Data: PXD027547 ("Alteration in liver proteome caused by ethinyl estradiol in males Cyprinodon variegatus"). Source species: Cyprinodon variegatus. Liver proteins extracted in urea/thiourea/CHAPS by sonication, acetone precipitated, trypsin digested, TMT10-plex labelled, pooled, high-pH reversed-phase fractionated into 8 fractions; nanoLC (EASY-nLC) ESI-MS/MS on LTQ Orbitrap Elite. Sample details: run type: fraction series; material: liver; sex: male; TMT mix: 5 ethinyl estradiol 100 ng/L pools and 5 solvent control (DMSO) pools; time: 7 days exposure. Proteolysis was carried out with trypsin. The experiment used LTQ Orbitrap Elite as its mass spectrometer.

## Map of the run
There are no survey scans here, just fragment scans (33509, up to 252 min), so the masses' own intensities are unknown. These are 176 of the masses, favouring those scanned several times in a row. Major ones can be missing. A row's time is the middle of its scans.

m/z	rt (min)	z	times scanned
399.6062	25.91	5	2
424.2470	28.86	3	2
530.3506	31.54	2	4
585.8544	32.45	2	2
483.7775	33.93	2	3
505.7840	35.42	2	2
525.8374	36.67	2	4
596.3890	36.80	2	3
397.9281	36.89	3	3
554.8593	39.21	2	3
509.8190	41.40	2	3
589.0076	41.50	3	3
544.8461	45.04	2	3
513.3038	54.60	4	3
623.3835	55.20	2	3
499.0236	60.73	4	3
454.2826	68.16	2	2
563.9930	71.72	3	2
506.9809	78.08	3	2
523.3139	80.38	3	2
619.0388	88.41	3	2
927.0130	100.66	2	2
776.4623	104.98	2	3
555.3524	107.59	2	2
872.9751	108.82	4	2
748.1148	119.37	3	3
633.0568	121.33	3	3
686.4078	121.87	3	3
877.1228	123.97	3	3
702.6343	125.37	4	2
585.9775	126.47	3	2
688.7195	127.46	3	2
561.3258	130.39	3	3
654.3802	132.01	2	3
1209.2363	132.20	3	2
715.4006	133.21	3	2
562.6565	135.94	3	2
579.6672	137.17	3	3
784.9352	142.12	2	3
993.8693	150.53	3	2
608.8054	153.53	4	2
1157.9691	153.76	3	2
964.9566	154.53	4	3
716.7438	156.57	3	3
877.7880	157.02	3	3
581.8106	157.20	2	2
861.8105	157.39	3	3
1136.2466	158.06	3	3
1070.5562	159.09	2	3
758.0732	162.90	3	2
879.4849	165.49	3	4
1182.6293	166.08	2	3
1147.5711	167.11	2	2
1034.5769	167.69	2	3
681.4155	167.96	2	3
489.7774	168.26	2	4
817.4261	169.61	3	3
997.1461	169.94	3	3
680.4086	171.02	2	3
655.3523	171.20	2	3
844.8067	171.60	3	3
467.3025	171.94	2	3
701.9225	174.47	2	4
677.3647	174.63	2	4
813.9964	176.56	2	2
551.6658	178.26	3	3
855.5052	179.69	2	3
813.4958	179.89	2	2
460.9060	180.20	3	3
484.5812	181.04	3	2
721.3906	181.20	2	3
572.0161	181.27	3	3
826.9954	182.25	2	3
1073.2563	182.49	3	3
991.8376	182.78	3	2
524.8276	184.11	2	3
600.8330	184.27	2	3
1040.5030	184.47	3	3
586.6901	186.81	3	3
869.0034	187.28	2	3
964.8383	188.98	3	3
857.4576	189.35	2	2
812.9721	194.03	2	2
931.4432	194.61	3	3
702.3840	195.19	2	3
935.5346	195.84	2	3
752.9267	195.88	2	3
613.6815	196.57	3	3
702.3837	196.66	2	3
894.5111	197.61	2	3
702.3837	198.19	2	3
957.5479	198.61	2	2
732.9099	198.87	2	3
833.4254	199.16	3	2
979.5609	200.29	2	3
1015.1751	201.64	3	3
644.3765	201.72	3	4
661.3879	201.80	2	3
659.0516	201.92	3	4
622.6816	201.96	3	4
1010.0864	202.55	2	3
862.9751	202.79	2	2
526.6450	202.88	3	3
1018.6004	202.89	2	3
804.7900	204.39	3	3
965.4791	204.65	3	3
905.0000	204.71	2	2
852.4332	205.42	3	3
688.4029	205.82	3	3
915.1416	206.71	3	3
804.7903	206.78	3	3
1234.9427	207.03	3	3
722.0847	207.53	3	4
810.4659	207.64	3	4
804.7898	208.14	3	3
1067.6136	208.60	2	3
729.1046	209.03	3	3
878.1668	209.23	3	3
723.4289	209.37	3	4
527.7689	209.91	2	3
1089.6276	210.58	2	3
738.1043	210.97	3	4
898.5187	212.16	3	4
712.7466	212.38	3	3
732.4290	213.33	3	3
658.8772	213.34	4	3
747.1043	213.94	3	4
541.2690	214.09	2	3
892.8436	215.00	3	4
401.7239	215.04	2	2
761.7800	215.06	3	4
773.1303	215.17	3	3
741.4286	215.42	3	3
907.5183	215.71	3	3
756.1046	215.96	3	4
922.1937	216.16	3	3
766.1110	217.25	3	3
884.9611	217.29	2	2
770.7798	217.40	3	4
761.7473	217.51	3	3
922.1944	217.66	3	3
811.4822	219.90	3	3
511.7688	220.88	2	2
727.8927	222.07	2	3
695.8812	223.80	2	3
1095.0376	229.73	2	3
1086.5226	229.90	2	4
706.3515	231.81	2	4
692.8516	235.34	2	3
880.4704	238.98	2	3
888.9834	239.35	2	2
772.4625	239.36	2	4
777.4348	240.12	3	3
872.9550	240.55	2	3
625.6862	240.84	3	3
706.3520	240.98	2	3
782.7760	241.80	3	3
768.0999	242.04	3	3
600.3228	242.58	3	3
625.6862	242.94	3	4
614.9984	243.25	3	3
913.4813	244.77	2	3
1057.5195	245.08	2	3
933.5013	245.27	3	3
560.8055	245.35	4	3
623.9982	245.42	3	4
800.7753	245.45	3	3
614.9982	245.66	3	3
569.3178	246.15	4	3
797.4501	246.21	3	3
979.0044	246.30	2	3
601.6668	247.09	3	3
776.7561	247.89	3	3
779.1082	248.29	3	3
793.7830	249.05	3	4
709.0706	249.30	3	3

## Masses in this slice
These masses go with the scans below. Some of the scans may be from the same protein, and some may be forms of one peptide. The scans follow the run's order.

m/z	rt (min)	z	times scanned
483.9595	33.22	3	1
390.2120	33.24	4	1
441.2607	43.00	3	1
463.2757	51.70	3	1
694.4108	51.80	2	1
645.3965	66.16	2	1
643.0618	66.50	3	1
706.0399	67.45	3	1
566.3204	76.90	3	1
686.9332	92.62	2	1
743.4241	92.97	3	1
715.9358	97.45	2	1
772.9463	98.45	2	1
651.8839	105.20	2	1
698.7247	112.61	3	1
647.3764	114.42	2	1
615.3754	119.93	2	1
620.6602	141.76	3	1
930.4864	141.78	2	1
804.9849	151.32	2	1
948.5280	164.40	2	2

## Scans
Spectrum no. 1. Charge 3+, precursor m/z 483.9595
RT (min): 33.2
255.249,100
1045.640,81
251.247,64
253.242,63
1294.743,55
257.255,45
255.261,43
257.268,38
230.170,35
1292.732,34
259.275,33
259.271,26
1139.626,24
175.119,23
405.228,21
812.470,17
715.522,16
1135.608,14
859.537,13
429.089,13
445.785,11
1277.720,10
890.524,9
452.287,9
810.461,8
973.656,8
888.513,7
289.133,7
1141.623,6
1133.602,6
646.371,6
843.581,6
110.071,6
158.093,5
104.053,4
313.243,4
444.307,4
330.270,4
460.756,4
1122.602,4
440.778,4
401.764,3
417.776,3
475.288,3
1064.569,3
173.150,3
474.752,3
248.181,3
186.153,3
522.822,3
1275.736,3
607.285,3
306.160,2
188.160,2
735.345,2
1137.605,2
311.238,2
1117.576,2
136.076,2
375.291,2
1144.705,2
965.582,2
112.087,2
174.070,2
Potential peptides:
- K[TMT6plex]K[TMT6plex]QSDVMR: 75%
From: Ribosomal protein L15 (A0A3Q2CWI5), if the peptide is right
Assignments: 1045.64 (b5), 230.17 (intact tag), 175.12 (y1), 405.23 (y3), 715.52 (b2), 289.13 (y2-NH3), 843.58 (b3), 158.09 (y1-NH3), 104.05 (imm(M)), 330.27 (a1), 607.29 (y5), 306.16 (y2), 735.35 (y6), 1144.71 (b6), 112.09 (imm(R-NH3))

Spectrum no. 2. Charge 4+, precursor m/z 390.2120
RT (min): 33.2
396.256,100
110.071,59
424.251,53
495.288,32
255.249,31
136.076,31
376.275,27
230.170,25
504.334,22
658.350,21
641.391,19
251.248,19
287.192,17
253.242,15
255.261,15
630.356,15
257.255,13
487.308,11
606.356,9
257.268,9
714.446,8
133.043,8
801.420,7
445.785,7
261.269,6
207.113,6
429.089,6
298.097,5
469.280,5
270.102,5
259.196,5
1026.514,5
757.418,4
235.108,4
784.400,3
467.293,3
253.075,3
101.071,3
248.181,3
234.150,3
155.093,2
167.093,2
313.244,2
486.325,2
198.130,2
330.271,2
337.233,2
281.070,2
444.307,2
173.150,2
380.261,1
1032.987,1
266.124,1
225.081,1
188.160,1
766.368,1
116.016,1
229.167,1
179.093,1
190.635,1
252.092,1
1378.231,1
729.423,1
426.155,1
Potential peptides:
- [TMT6plex]-GHAYVC[Carbamidomethyl]HQK[TMT6plex]: 90%
From: Glutamine--tRNA ligase (A0A3Q2GI66)
Assignments: 396.26 (a2), 110.07 (imm(H)), 424.25 (b2), 495.29 (b3), 136.08 (imm(Y)), 376.28 (y1), 230.17 (intact tag), 504.33 (y2), 658.35 (b4), 641.39 (y3), 287.19 (b1), 630.36 (a4), 487.31 (y2-NH3), 133.04 (imm(C(cam))), 801.42 (y4), 207.11 (internal AY-CO), 298.10 (internal C[Carbamidomethyl]H), 270.10 (internal C[Carbamidomethyl]H-CO), 259.20 (a1), 757.42 (b5), 235.11 (internal AY), 784.40 (y4-NH3), 467.29 (a3), 101.07 (imm(Q)), 486.33 (y2-H2O), 266.12 (internal HQ), 729.42 (a5), 426.16 (internal C[Carbamidomethyl]HQ)

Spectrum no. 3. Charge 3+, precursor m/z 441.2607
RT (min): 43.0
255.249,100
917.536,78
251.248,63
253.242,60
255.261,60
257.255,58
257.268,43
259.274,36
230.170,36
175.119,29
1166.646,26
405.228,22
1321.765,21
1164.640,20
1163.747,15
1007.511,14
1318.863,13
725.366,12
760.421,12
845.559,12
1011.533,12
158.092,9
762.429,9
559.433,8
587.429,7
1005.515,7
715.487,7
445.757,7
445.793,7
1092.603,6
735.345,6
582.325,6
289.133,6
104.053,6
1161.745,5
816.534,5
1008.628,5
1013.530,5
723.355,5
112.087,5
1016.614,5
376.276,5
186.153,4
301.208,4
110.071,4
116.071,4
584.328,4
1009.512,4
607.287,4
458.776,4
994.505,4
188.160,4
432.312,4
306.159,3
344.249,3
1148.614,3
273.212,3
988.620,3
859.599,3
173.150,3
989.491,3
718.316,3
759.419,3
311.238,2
Potential peptides:
- [TMT6plex]-K[TMT6plex]QSDVMR: 99%
From: Ribosomal protein L15 (A0A3Q2CWI5)
Assignments: 230.17 (intact tag), 175.12 (y1), 405.23 (y3), 1321.77 (prec), 158.09 (y1-NH3), 559.43 (a1), 587.43 (b1), 715.49 (b2), 735.35 (y6), 289.13 (y2-NH3), 104.05 (imm(M)), 112.09 (imm(R-NH3)), 1016.61 (b5), 607.29 (y5), 306.16 (y2), 988.62 (a5), 718.32 (y6-NH3)

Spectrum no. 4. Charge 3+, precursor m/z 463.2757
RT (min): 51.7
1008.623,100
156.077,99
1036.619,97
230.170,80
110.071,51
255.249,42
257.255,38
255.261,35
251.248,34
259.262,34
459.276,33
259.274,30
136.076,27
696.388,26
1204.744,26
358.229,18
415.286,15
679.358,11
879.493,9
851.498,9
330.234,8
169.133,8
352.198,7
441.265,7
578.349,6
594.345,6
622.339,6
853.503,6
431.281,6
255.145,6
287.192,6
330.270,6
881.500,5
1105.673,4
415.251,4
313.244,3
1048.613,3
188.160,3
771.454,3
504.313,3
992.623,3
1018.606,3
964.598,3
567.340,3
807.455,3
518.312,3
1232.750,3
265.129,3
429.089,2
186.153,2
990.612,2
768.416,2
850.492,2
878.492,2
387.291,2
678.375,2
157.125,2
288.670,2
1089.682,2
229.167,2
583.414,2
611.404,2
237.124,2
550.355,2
Potential peptides:
- [TMT6plex]-GATYGK[TMT6plex]PVH: 99%
From: Ribosomal protein L15 (A0A3Q2CWI5)
Assignments: 1008.62 (a6), 156.08 (y1), 1036.62 (b6), 230.17 (intact tag), 110.07 (imm(H)), 459.28 (b3), 136.08 (imm(Y)), 1204.74 (a8), 358.23 (b2), 679.36 (b5), 330.23 (a2), 352.20 (y3), 441.27 (b3-H2O), 578.35 (internal YGK[TMT6plex]), 594.35 (a4), 622.34 (b4), 431.28 (a3), 255.15 (y2), 287.19 (b1), 1018.61 (b6-H2O), 567.34 (b7^2), 1232.75 (b8), 611.40 (internal GK[TMT6plex]PV)

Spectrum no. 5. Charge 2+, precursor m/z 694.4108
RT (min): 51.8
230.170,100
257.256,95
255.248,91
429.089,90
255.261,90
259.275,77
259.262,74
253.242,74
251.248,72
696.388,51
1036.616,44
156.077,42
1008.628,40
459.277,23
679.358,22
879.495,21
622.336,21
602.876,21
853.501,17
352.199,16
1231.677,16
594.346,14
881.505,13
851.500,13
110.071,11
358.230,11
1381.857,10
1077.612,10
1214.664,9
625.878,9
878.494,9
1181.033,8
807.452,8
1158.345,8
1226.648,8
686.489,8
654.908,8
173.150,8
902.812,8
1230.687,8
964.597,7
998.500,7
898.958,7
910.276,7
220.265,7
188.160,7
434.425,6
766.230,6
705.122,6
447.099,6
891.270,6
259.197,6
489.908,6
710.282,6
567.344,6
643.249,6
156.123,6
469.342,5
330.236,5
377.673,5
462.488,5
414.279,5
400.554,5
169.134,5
Same neutral mass as scan 4, at another charge and at about the same time. The peaks in common include that scan's b2, b3, b4, b5, b6, b7^2, y1 and y3.
Potential peptides:
- [TMT6plex]-GATYGK[TMT6plex]PVH: 90%
From: Ribosomal protein L15 (A0A3Q2CWI5)
Assignments: 230.17 (intact tag), 1036.62 (b6), 156.08 (y1), 1008.63 (a6), 459.28 (b3), 679.36 (b5), 622.34 (b4), 352.20 (y3), 594.35 (a4), 110.07 (imm(H)), 358.23 (b2), 259.20 (a1), 567.34 (b7^2), 330.24 (a2)

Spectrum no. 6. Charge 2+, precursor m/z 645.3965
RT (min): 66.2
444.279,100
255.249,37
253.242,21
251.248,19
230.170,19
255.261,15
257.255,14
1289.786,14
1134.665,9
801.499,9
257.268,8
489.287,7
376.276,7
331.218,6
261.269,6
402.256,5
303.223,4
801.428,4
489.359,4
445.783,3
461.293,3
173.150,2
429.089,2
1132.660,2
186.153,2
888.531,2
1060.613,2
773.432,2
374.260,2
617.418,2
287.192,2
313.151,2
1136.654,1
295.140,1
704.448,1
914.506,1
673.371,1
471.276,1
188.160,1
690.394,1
Potential peptides:
- [TMT6plex]-TASPSQLK[TMT6plex]: 99%
From: Actin-related protein 2/3 complex subunit (A0A3Q2EIT3)
Assignments: 230.17 (intact tag), 1289.79 (prec), 801.50 (y5), 489.29 (b3), 376.28 (y1), 331.22 (b1), 402.26 (b2), 303.22 (a1), 801.43 (b6), 489.36 (y2), 461.29 (a3), 888.53 (y6), 773.43 (a6), 374.26 (a2), 617.42 (y3), 704.45 (y4), 914.51 (b7), 673.37 (b5), 471.28 (b3-H2O)

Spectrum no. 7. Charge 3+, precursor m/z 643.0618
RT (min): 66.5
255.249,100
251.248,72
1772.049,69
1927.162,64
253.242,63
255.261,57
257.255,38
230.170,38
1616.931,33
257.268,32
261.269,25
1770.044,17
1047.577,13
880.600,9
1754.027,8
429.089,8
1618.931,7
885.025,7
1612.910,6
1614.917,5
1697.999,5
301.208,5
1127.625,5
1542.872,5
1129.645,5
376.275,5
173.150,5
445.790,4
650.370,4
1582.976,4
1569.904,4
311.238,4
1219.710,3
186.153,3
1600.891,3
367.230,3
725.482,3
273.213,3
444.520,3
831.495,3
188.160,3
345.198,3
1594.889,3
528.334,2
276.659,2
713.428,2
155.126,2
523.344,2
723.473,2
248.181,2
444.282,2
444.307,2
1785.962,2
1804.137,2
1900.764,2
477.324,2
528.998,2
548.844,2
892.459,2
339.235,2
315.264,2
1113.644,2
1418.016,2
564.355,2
Potential peptides:
- [TMT6plex]-DK[TMT6plex]ETDK[TMT6plex]FK[TMT6plex]: 90%
From: Eukaryotic translation initiation factor 4H (A0A3Q2GQT0)
Assignments: 1927.16 (prec), 230.17 (intact tag), 1047.58 (b5), 880.60 (y3), 376.28 (y1), 1582.98 (y7), 831.50 (b3), 345.20 (b1), 528.33 (y7^3), 523.34 (y2), 548.84 (y5^2)

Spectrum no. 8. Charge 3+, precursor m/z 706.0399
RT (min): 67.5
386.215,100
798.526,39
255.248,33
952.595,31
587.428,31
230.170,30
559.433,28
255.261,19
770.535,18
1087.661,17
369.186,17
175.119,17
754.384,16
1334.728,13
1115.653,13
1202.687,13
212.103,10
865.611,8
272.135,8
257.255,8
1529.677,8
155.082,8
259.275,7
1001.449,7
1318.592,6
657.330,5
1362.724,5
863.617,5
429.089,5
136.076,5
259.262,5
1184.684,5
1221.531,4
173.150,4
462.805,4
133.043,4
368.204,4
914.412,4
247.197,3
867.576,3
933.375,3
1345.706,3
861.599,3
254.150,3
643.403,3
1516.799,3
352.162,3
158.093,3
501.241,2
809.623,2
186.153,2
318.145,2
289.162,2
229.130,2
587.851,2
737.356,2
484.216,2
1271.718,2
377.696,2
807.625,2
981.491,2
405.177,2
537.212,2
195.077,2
Potential peptides:
- [TMT6plex]-K[TMT6plex]PNPGYSC[Carbamidomethyl]PGVDPNR: 99%
From: Carboxypeptidase A1 (A0A3Q2CNH8)
Assignments: 386.22 (y3), 798.53 (b3), 952.60 (b5), 587.43 (b1), 230.17 (intact tag), 559.43 (a1), 770.54 (a3), 1087.66 (a6), 369.19 (y3-NH3), 175.12 (y1), 754.38 (y7), 1334.73 (a8), 1115.65 (b6), 1202.69 (b7), 212.10 (internal PN), 272.14 (y2-NH3), 1529.68 (y14), 155.08 (internal PG), 1001.45 (y9), 1318.59 (y12), 657.33 (y6), 1362.72 (b8), 136.08 (imm(Y)), 1184.68 (b7-H2O), 1221.53 (y11), 133.04 (imm(C(cam))), 368.20 (y3-H2O), 914.41 (y8), 1345.71 (b8-NH3), 254.15 (internal PGV), 1516.80 (b10), 158.09 (y1-NH3), 501.24 (y4), 318.15 (internal PGY), 289.16 (y2), 737.36 (y7-NH3), 484.22 (y4-NH3), 377.70 (y7^2), 405.18 (internal PGYS)

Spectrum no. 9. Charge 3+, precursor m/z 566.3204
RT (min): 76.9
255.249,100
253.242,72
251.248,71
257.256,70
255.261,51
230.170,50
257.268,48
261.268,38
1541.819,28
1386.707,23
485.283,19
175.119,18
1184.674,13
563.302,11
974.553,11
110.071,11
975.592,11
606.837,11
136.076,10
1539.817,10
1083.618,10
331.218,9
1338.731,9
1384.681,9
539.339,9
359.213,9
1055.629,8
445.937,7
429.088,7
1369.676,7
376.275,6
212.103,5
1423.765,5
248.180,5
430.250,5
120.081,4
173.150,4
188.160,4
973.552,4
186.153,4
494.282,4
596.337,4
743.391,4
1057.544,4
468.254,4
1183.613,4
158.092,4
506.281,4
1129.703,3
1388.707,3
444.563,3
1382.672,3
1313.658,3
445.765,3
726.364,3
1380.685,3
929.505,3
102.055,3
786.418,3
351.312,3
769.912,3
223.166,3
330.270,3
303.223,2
Potential peptides:
- [TMT6plex]-EFGYK[TMT6plex]EPNVR: 99%
From: Arsenite methyltransferase (A0A3Q2GNH6)
Assignments: 230.17 (intact tag), 485.28 (y4), 175.12 (y1), 563.30 (b3), 606.84 (b6^2), 136.08 (imm(Y)), 1083.62 (b5), 331.22 (a1), 1338.73 (y9), 359.21 (b1), 1055.63 (a5), 1423.77 (b8), 120.08 (imm(F)), 596.34 (y8^2), 468.25 (y4-NH3), 158.09 (y1-NH3), 506.28 (b2), 726.36 (b4), 102.06 (imm(E))

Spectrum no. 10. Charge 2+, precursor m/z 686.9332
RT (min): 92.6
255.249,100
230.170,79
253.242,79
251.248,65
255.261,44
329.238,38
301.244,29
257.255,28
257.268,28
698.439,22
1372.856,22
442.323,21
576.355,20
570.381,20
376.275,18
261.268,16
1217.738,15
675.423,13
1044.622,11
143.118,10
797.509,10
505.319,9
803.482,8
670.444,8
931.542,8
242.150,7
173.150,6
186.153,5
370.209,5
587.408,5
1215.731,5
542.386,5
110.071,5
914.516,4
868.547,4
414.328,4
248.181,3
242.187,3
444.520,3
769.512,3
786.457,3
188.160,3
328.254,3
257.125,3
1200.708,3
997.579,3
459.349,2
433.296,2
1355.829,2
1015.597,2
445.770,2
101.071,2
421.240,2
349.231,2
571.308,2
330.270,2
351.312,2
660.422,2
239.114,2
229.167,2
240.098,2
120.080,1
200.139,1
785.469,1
Potential peptides:
- [TMT6plex]-VLQQVAEK[TMT6plex]: 99%
From: Hydroxysteroid (11-beta) dehydrogenase 1-like a (A0A3Q2EB23)
Assignments: 230.17 (intact tag), 329.24 (b1), 301.24 (a1), 698.44 (b4), 1372.86 (prec), 442.32 (b2), 576.36 (y3), 570.38 (b3), 376.28 (y1), 675.42 (y4), 1044.62 (y7), 797.51 (b5), 505.32 (y2), 803.48 (y5), 670.44 (a4), 931.54 (y6), 370.21 (internal LQQ), 542.39 (a3), 914.52 (y6-NH3), 868.55 (b6), 414.33 (a2), 769.51 (a5), 786.46 (y5-NH3), 997.58 (b7), 101.07 (imm(Q)), 785.47 (y5-H2O)

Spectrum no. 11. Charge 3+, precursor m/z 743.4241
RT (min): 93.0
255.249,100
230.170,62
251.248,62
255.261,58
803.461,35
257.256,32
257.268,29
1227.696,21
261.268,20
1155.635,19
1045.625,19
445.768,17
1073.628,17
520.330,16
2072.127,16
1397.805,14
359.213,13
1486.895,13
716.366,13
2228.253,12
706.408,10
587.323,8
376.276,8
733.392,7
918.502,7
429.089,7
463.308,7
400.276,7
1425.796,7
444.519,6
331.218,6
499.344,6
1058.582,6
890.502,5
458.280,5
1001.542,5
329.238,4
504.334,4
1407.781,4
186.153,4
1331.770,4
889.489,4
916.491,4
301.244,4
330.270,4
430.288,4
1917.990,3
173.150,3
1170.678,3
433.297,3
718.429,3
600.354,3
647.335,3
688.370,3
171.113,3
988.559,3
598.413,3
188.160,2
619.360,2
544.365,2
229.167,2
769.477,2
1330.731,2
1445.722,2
Potential peptides:
- [TMT6plex]-EVEEK[TMT6plex]PGPTPWGSK[TMT6plex]: 99%
From: Actin-related protein 2/3 complex subunit (A0A3Q2EIT3)
Assignments: 230.17 (intact tag), 803.46 (y5), 1227.70 (b7), 1155.64 (y9), 1045.63 (a5), 1073.63 (b5), 520.33 (y3), 1397.81 (a9), 359.21 (b1), 716.37 (b4), 2228.25 (prec), 706.41 (y4), 587.32 (b3), 376.28 (y1), 463.31 (y2), 1425.80 (b9), 331.22 (a1), 1058.58 (y8), 458.28 (b2), 1407.78 (b9-H2O), 430.29 (a2), 1170.68 (b6), 688.37 (a4)

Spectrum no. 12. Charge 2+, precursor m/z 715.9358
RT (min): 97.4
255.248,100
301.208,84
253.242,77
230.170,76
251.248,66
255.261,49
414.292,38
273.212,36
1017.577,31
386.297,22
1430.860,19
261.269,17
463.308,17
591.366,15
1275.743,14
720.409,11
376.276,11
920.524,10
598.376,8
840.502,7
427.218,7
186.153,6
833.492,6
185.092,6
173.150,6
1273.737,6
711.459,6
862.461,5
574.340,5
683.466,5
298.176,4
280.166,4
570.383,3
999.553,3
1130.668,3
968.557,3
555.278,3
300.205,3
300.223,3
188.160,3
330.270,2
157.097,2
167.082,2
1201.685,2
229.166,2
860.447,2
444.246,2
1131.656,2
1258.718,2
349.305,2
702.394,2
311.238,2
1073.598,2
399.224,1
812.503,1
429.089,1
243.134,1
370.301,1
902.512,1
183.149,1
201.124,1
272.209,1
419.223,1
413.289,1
Potential peptides:
- [TMT6plex]-ALPSLEQSK[TMT6plex]: 99%
From: Hydroxysteroid (11-beta) dehydrogenase 1-like a (A0A3Q2EB23)
Assignments: 301.21 (b1), 230.17 (intact tag), 414.29 (b2), 273.21 (a1), 1017.58 (y7), 386.30 (a2), 1430.86 (prec), 463.31 (y2), 591.37 (y3), 720.41 (y4), 376.28 (y1), 920.52 (y6), 598.38 (b4), 840.50 (b6), 427.22 (internal PSLE), 833.49 (y5), 711.46 (b5), 574.34 (y3-NH3), 683.47 (a5), 298.18 (internal LPS), 280.17 (internal LPS-H2O), 570.38 (a4), 1130.67 (y8), 968.56 (b7), 555.28 (internal PSLEQ), 702.39 (y4-H2O), 812.50 (a6), 902.51 (y6-H2O)

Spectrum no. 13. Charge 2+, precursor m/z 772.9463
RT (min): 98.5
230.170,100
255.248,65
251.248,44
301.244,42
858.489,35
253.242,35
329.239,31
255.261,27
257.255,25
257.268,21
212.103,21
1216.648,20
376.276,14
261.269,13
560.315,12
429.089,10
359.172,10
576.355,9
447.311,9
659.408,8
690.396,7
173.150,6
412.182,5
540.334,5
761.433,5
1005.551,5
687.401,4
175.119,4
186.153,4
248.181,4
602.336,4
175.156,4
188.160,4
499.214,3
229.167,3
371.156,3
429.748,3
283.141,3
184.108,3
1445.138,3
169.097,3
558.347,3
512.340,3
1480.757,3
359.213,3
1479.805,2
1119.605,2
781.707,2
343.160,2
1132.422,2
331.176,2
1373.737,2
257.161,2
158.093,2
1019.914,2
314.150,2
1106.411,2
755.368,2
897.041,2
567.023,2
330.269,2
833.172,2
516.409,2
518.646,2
Potential peptides:
- [TMT6plex]-VPNFPANEAK[TMT6plex]: 99%
From: Glutamine--tRNA ligase (A0A3Q2GI66)
Assignments: 230.17 (intact tag), 301.24 (a1), 858.49 (y6), 329.24 (b1), 1216.65 (y9), 376.28 (y1), 359.17 (internal PNF), 576.36 (y3), 447.31 (y2), 659.41 (a4), 690.40 (y4), 412.18 (internal PANE), 540.33 (b3), 761.43 (y5), 1005.55 (y7), 687.40 (b4), 429.75 (y6^2), 283.14 (internal PAN), 558.35 (y3-H2O), 512.34 (a3), 1119.61 (y8)

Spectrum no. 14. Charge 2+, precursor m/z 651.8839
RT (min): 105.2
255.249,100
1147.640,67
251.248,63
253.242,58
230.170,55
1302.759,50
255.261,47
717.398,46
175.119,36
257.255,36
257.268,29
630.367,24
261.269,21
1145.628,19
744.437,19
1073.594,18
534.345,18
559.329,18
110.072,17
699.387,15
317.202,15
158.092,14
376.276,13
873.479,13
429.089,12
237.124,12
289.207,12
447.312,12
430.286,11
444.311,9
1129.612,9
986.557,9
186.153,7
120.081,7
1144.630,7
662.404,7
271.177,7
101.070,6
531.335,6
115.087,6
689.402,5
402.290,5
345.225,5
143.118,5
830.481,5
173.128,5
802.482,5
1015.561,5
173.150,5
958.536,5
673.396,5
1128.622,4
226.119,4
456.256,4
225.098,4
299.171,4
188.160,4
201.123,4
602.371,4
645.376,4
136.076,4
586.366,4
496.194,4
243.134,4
Potential peptides:
- [TMT6plex]-SLEASIQGLR: 99%
From: Actin-related protein 2/3 complex subunit (A0A3Q2EIT3)
Assignments: 230.17 (intact tag), 1302.76 (prec), 717.40 (b5), 175.12 (y1), 630.37 (b4), 744.44 (y7), 559.33 (b3), 699.39 (b5-H2O), 317.20 (b1), 158.09 (y1-NH3), 873.48 (y8), 289.21 (a1), 430.29 (b2), 986.56 (y9), 271.18 (y2-NH3), 101.07 (imm(Q)), 531.34 (a3), 689.40 (a5), 402.29 (a2), 345.23 (y3), 830.48 (b6), 802.48 (a6), 1015.56 (b8), 958.54 (b7), 673.40 (y6), 456.26 (y4-NH3), 299.17 (internal IQG), 602.37 (a4), 586.37 (y5)

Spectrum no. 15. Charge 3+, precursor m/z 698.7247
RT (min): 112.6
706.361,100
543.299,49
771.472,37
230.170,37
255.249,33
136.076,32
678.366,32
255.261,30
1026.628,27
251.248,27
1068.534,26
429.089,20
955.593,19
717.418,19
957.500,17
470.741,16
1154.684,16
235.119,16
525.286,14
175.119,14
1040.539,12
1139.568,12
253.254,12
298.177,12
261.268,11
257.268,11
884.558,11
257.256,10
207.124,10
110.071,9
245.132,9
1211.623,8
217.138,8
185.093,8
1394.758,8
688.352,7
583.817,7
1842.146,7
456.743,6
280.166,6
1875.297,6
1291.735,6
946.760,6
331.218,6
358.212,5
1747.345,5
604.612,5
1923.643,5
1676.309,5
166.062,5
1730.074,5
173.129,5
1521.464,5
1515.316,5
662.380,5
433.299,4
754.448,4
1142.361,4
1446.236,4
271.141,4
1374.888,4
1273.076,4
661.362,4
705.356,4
Potential peptides: no peptide assigned

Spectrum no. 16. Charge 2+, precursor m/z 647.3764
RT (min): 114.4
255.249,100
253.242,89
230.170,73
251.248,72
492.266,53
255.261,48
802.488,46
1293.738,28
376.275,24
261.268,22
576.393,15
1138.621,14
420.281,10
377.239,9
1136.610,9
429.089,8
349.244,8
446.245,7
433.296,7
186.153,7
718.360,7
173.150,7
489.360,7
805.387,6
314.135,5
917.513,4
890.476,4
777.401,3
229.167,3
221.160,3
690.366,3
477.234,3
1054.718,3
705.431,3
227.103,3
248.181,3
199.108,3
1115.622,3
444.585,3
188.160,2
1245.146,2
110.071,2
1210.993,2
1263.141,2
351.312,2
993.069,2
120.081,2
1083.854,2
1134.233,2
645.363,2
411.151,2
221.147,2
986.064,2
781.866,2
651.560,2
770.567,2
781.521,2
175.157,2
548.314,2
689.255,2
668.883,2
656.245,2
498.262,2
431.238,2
Potential peptides:
- [TMT6plex]-FDPESLK[TMT6plex]: 99%
From: Hydroxysteroid (11-beta) dehydrogenase 1-like a (A0A3Q2EB23)
Assignments: 230.17 (intact tag), 492.27 (b2), 802.49 (y5), 1293.74 (prec), 376.28 (y1), 576.39 (y3), 377.24 (b1), 349.24 (a1), 718.36 (b4), 489.36 (y2), 805.39 (b5), 314.14 (internal PES), 917.51 (y6), 777.40 (a5), 690.37 (a4), 705.43 (y4), 120.08 (imm(F))

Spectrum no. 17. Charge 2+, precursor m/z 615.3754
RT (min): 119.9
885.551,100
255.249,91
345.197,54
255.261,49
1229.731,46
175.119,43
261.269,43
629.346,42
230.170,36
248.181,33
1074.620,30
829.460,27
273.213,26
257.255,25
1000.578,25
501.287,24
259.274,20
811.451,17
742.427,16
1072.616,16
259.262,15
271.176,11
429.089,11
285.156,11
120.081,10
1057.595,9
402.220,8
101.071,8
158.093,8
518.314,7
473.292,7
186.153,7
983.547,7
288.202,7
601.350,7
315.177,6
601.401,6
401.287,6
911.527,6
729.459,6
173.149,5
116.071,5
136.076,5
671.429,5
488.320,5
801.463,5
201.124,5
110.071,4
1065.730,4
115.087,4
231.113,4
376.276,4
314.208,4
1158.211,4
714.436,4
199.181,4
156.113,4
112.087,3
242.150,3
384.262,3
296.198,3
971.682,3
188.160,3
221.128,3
Potential peptides:
- [TMT6plex]-N[Deamidated]GVQLSLLR: 99%
From: Carboxypeptidase A1 (A0A3Q2CNH8)
Assignments: 885.55 (y8), 345.20 (b1), 175.12 (y1), 629.35 (b4), 230.17 (intact tag), 829.46 (b6), 501.29 (b3), 811.45 (b6-H2O), 742.43 (b5), 271.18 (y2-NH3), 285.16 (internal GVQ), 402.22 (b2), 101.07 (imm(Q)), 158.09 (y1-NH3), 473.29 (a3), 288.20 (y2), 601.35 (a4), 601.40 (y5), 401.29 (y3), 729.46 (y6), 488.32 (y4), 801.46 (a6), 314.21 (internal LSL), 714.44 (a5), 112.09 (imm(R-NH3)), 384.26 (y3-NH3), 296.20 (internal LSL-H2O)

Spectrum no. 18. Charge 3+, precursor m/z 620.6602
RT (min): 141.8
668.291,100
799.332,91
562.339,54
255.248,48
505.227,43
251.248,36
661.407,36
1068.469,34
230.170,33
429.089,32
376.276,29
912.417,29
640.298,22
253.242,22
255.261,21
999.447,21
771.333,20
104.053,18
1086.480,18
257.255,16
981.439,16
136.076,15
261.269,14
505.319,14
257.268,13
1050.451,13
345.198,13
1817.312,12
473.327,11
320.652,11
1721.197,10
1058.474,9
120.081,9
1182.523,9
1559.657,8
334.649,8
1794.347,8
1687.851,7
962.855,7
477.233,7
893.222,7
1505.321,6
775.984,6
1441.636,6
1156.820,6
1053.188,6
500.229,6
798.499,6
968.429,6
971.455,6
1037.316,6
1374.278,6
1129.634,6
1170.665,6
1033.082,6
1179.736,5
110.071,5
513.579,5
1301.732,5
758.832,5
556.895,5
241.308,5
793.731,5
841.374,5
Potential peptides:
- [TMT6plex]-DC[Carbamidomethyl]YMLSSLVGEK[TMT6plex]: 99%
From: Arsenite methyltransferase (A0A3Q2GNH6)
Assignments: 668.29 (b3), 799.33 (b4), 562.34 (y3), 505.23 (b2), 661.41 (y4), 1068.47 (b7-H2O), 230.17 (intact tag), 376.28 (y1), 912.42 (b5), 640.30 (a3), 999.45 (b6), 771.33 (a4), 104.05 (imm(M)), 1086.48 (b7), 981.44 (b6-H2O), 136.08 (imm(Y)), 505.32 (y2), 345.20 (b1), 477.23 (a2), 971.46 (a6)

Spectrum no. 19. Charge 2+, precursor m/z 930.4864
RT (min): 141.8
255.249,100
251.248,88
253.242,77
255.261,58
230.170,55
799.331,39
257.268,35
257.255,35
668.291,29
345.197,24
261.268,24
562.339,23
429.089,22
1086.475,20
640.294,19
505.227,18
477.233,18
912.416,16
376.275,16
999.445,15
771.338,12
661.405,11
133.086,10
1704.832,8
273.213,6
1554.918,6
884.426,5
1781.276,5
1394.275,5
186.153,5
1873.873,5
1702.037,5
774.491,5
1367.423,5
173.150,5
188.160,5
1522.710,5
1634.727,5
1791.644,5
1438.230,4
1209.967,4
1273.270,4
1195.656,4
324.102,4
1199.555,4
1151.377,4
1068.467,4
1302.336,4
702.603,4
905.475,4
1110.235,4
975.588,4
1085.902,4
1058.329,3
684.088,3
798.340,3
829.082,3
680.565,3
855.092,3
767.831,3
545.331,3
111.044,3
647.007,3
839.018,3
Same neutral mass as scan 18, in a different charge state and at about the same time. The peaks in common include that scan's b3, b4, b5, b6, b7, y1, y3 and y4.
Potential peptides:
- [TMT6plex]-DC[Carbamidomethyl]YMLSSLVGEK[TMT6plex]: 99%
From: Arsenite methyltransferase (A0A3Q2GNH6)
Assignments: 230.17 (intact tag), 799.33 (b4), 668.29 (b3), 345.20 (b1), 562.34 (y3), 1086.48 (b7), 640.29 (a3), 505.23 (b2), 477.23 (a2), 912.42 (b5), 376.28 (y1), 999.45 (b6), 771.34 (a4), 661.41 (y4), 774.49 (y5), 1199.56 (b8), 1068.47 (b7-H2O)

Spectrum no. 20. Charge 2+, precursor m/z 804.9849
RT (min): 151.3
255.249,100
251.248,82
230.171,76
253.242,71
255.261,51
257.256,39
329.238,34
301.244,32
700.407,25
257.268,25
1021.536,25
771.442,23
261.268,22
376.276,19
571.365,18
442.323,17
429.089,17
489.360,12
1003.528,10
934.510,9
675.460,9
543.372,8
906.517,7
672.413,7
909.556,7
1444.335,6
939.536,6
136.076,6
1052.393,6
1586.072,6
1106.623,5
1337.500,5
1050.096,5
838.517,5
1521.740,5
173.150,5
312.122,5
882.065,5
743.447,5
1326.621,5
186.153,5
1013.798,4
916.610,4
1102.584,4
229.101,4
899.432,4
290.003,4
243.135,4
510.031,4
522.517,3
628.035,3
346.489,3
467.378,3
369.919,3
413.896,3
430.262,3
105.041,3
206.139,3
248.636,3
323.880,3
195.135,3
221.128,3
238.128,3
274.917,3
Potential peptides:
- [TMT6plex]-VLEEAYSVLK[TMT6plex]: 99%
From: Arsenite methyltransferase (A0A3Q2GNH6)
Assignments: 230.17 (intact tag), 329.24 (b1), 301.24 (a1), 700.41 (b4), 1021.54 (b7), 771.44 (b5), 376.28 (y1), 571.37 (b3), 442.32 (b2), 489.36 (y2), 1003.53 (b7-H2O), 934.51 (b6), 675.46 (y4), 543.37 (a3), 906.52 (a6), 672.41 (a4), 909.56 (y6), 136.08 (imm(Y)), 838.52 (y5), 743.45 (a5)

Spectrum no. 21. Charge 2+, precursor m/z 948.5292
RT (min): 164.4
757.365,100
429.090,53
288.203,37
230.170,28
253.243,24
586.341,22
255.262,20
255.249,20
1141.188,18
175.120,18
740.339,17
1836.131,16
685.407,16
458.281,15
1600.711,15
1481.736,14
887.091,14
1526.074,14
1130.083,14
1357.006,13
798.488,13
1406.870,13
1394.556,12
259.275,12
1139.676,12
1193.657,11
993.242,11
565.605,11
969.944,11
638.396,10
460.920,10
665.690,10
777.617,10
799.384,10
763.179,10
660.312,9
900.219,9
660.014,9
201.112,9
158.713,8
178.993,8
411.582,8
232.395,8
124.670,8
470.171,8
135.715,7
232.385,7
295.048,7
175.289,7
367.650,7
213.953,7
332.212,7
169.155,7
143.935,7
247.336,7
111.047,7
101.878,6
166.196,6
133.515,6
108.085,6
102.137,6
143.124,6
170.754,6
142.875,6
Potential peptides:
- [TMT6plex]-LDQVLILDPPC[Carbamidomethyl]DLR: 99%
From: Vesicle-associated membrane protein-associated protein A (A0A3Q2FG38)
Assignments: 757.37 (y6), 288.20 (y2), 230.17 (intact tag), 586.34 (b3), 175.12 (y1), 740.34 (y6-NH3), 685.41 (b4), 458.28 (b2), 798.49 (b5), 1139.68 (b8), 660.31 (y5), 470.17 (internal DPPC[Carbamidomethyl])

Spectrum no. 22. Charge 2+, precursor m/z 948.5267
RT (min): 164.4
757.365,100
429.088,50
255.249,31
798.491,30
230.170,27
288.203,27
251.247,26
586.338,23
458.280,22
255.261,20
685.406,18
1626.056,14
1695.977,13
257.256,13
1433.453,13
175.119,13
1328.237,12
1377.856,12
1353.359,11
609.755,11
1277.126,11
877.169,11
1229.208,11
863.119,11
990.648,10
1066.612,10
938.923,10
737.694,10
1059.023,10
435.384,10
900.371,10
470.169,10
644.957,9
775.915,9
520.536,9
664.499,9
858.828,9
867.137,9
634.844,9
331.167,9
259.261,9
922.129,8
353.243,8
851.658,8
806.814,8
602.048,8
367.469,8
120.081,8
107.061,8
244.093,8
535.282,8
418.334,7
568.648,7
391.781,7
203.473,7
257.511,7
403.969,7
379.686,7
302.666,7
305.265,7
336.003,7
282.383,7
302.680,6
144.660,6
Same precursor as scan 21 and at about the same time. Shared peaks include scan 21's b2, b3, b4, b5, y1, y2 and y6.
Potential peptides:
- [TMT6plex]-LDQVLILDPPC[Carbamidomethyl]DLR: 99%
From: Vesicle-associated membrane protein-associated protein A (A0A3Q2FG38)
Assignments: 757.37 (y6), 798.49 (b5), 230.17 (intact tag), 288.20 (y2), 586.34 (b3), 458.28 (b2), 685.41 (b4), 175.12 (y1), 470.17 (internal DPPC[Carbamidomethyl])

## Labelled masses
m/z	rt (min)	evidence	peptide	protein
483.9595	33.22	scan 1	K[TMT6plex]K[TMT6plex]QSDVMR (uncertain)	Ribosomal protein L15 (A0A3Q2CWI5), if the peptide is right
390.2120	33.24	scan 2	[TMT6plex]-GHAYVC[Carbamidomethyl]HQK[TMT6plex]	Glutamine--tRNA ligase (A0A3Q2GI66)
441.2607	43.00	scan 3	[TMT6plex]-K[TMT6plex]QSDVMR	Ribosomal protein L15 (A0A3Q2CWI5)
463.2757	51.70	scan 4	[TMT6plex]-GATYGK[TMT6plex]PVH	Ribosomal protein L15 (A0A3Q2CWI5)
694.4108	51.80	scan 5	[TMT6plex]-GATYGK[TMT6plex]PVH	Ribosomal protein L15 (A0A3Q2CWI5)
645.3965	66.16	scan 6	[TMT6plex]-TASPSQLK[TMT6plex]	Actin-related protein 2/3 complex subunit (A0A3Q2EIT3)
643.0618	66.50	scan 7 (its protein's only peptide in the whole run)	[TMT6plex]-DK[TMT6plex]ETDK[TMT6plex]FK[TMT6plex]	Eukaryotic translation initiation factor 4H (A0A3Q2GQT0) (rests on one peptide)
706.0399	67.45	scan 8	[TMT6plex]-K[TMT6plex]PNPGYSC[Carbamidomethyl]PGVDPNR	Carboxypeptidase A1 (A0A3Q2CNH8)
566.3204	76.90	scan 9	[TMT6plex]-EFGYK[TMT6plex]EPNVR	Arsenite methyltransferase (A0A3Q2GNH6)
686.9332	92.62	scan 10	[TMT6plex]-VLQQVAEK[TMT6plex]	Hydroxysteroid (11-beta) dehydrogenase 1-like a (A0A3Q2EB23)
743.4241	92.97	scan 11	[TMT6plex]-EVEEK[TMT6plex]PGPTPWGSK[TMT6plex]	Actin-related protein 2/3 complex subunit (A0A3Q2EIT3)
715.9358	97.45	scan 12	[TMT6plex]-ALPSLEQSK[TMT6plex]	Hydroxysteroid (11-beta) dehydrogenase 1-like a (A0A3Q2EB23)
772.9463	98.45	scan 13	[TMT6plex]-VPNFPANEAK[TMT6plex]	Glutamine--tRNA ligase (A0A3Q2GI66)
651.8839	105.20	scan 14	[TMT6plex]-SLEASIQGLR	Actin-related protein 2/3 complex subunit (A0A3Q2EIT3)
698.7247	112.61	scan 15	unlabelled	-
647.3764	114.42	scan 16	[TMT6plex]-FDPESLK[TMT6plex]	Hydroxysteroid (11-beta) dehydrogenase 1-like a (A0A3Q2EB23)
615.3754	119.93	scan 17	[TMT6plex]-N[Deamidated]GVQLSLLR	Carboxypeptidase A1 (A0A3Q2CNH8)
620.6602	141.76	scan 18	[TMT6plex]-DC[Carbamidomethyl]YMLSSLVGEK[TMT6plex]	Arsenite methyltransferase (A0A3Q2GNH6)
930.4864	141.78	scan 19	[TMT6plex]-DC[Carbamidomethyl]YMLSSLVGEK[TMT6plex]	Arsenite methyltransferase (A0A3Q2GNH6)
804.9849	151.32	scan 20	[TMT6plex]-VLEEAYSVLK[TMT6plex]	Arsenite methyltransferase (A0A3Q2GNH6)
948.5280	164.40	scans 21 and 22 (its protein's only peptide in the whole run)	[TMT6plex]-LDQVLILDPPC[Carbamidomethyl]DLR	Vesicle-associated membrane protein-associated protein A (A0A3Q2FG38) (rests on one peptide)

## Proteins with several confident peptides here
- Scans 2 and 13: 2 peptides of Glutamine--tRNA ligase (A0A3Q2GI66). These scans cover residues 354-362 and 593-602 of its 776 residues.
- Scans 3, 4 and 5: 2 peptides of Ribosomal protein L15 (A0A3Q2CWI5). These scans cover residues 14-20 and 78-86 of its 204 residues. Scan 1 may belong here too.
- Scans 6, 11 and 14: 3 peptides of Actin-related protein 2/3 complex subunit (A0A3Q2EIT3). These scans cover residues 175-188, 236-243 and 359-368 of its 370 residues.
- Scans 8 and 17: 2 peptides of Carboxypeptidase A1 (A0A3Q2CNH8). These scans cover residues 33-41 and 244-258 of its 422 residues.
- Scans 9, 18, 19 and 20: 3 peptides of Arsenite methyltransferase (A0A3Q2GNH6). These scans cover residues 88-99, 125-134 and 171-180 of its 355 residues.
- Scans 10, 12 and 16: 3 peptides of Hydroxysteroid (11-beta) dehydrogenase 1-like a (A0A3Q2EB23). These scans cover residues 26-32, 69-76 and 153-161 of its 286 residues.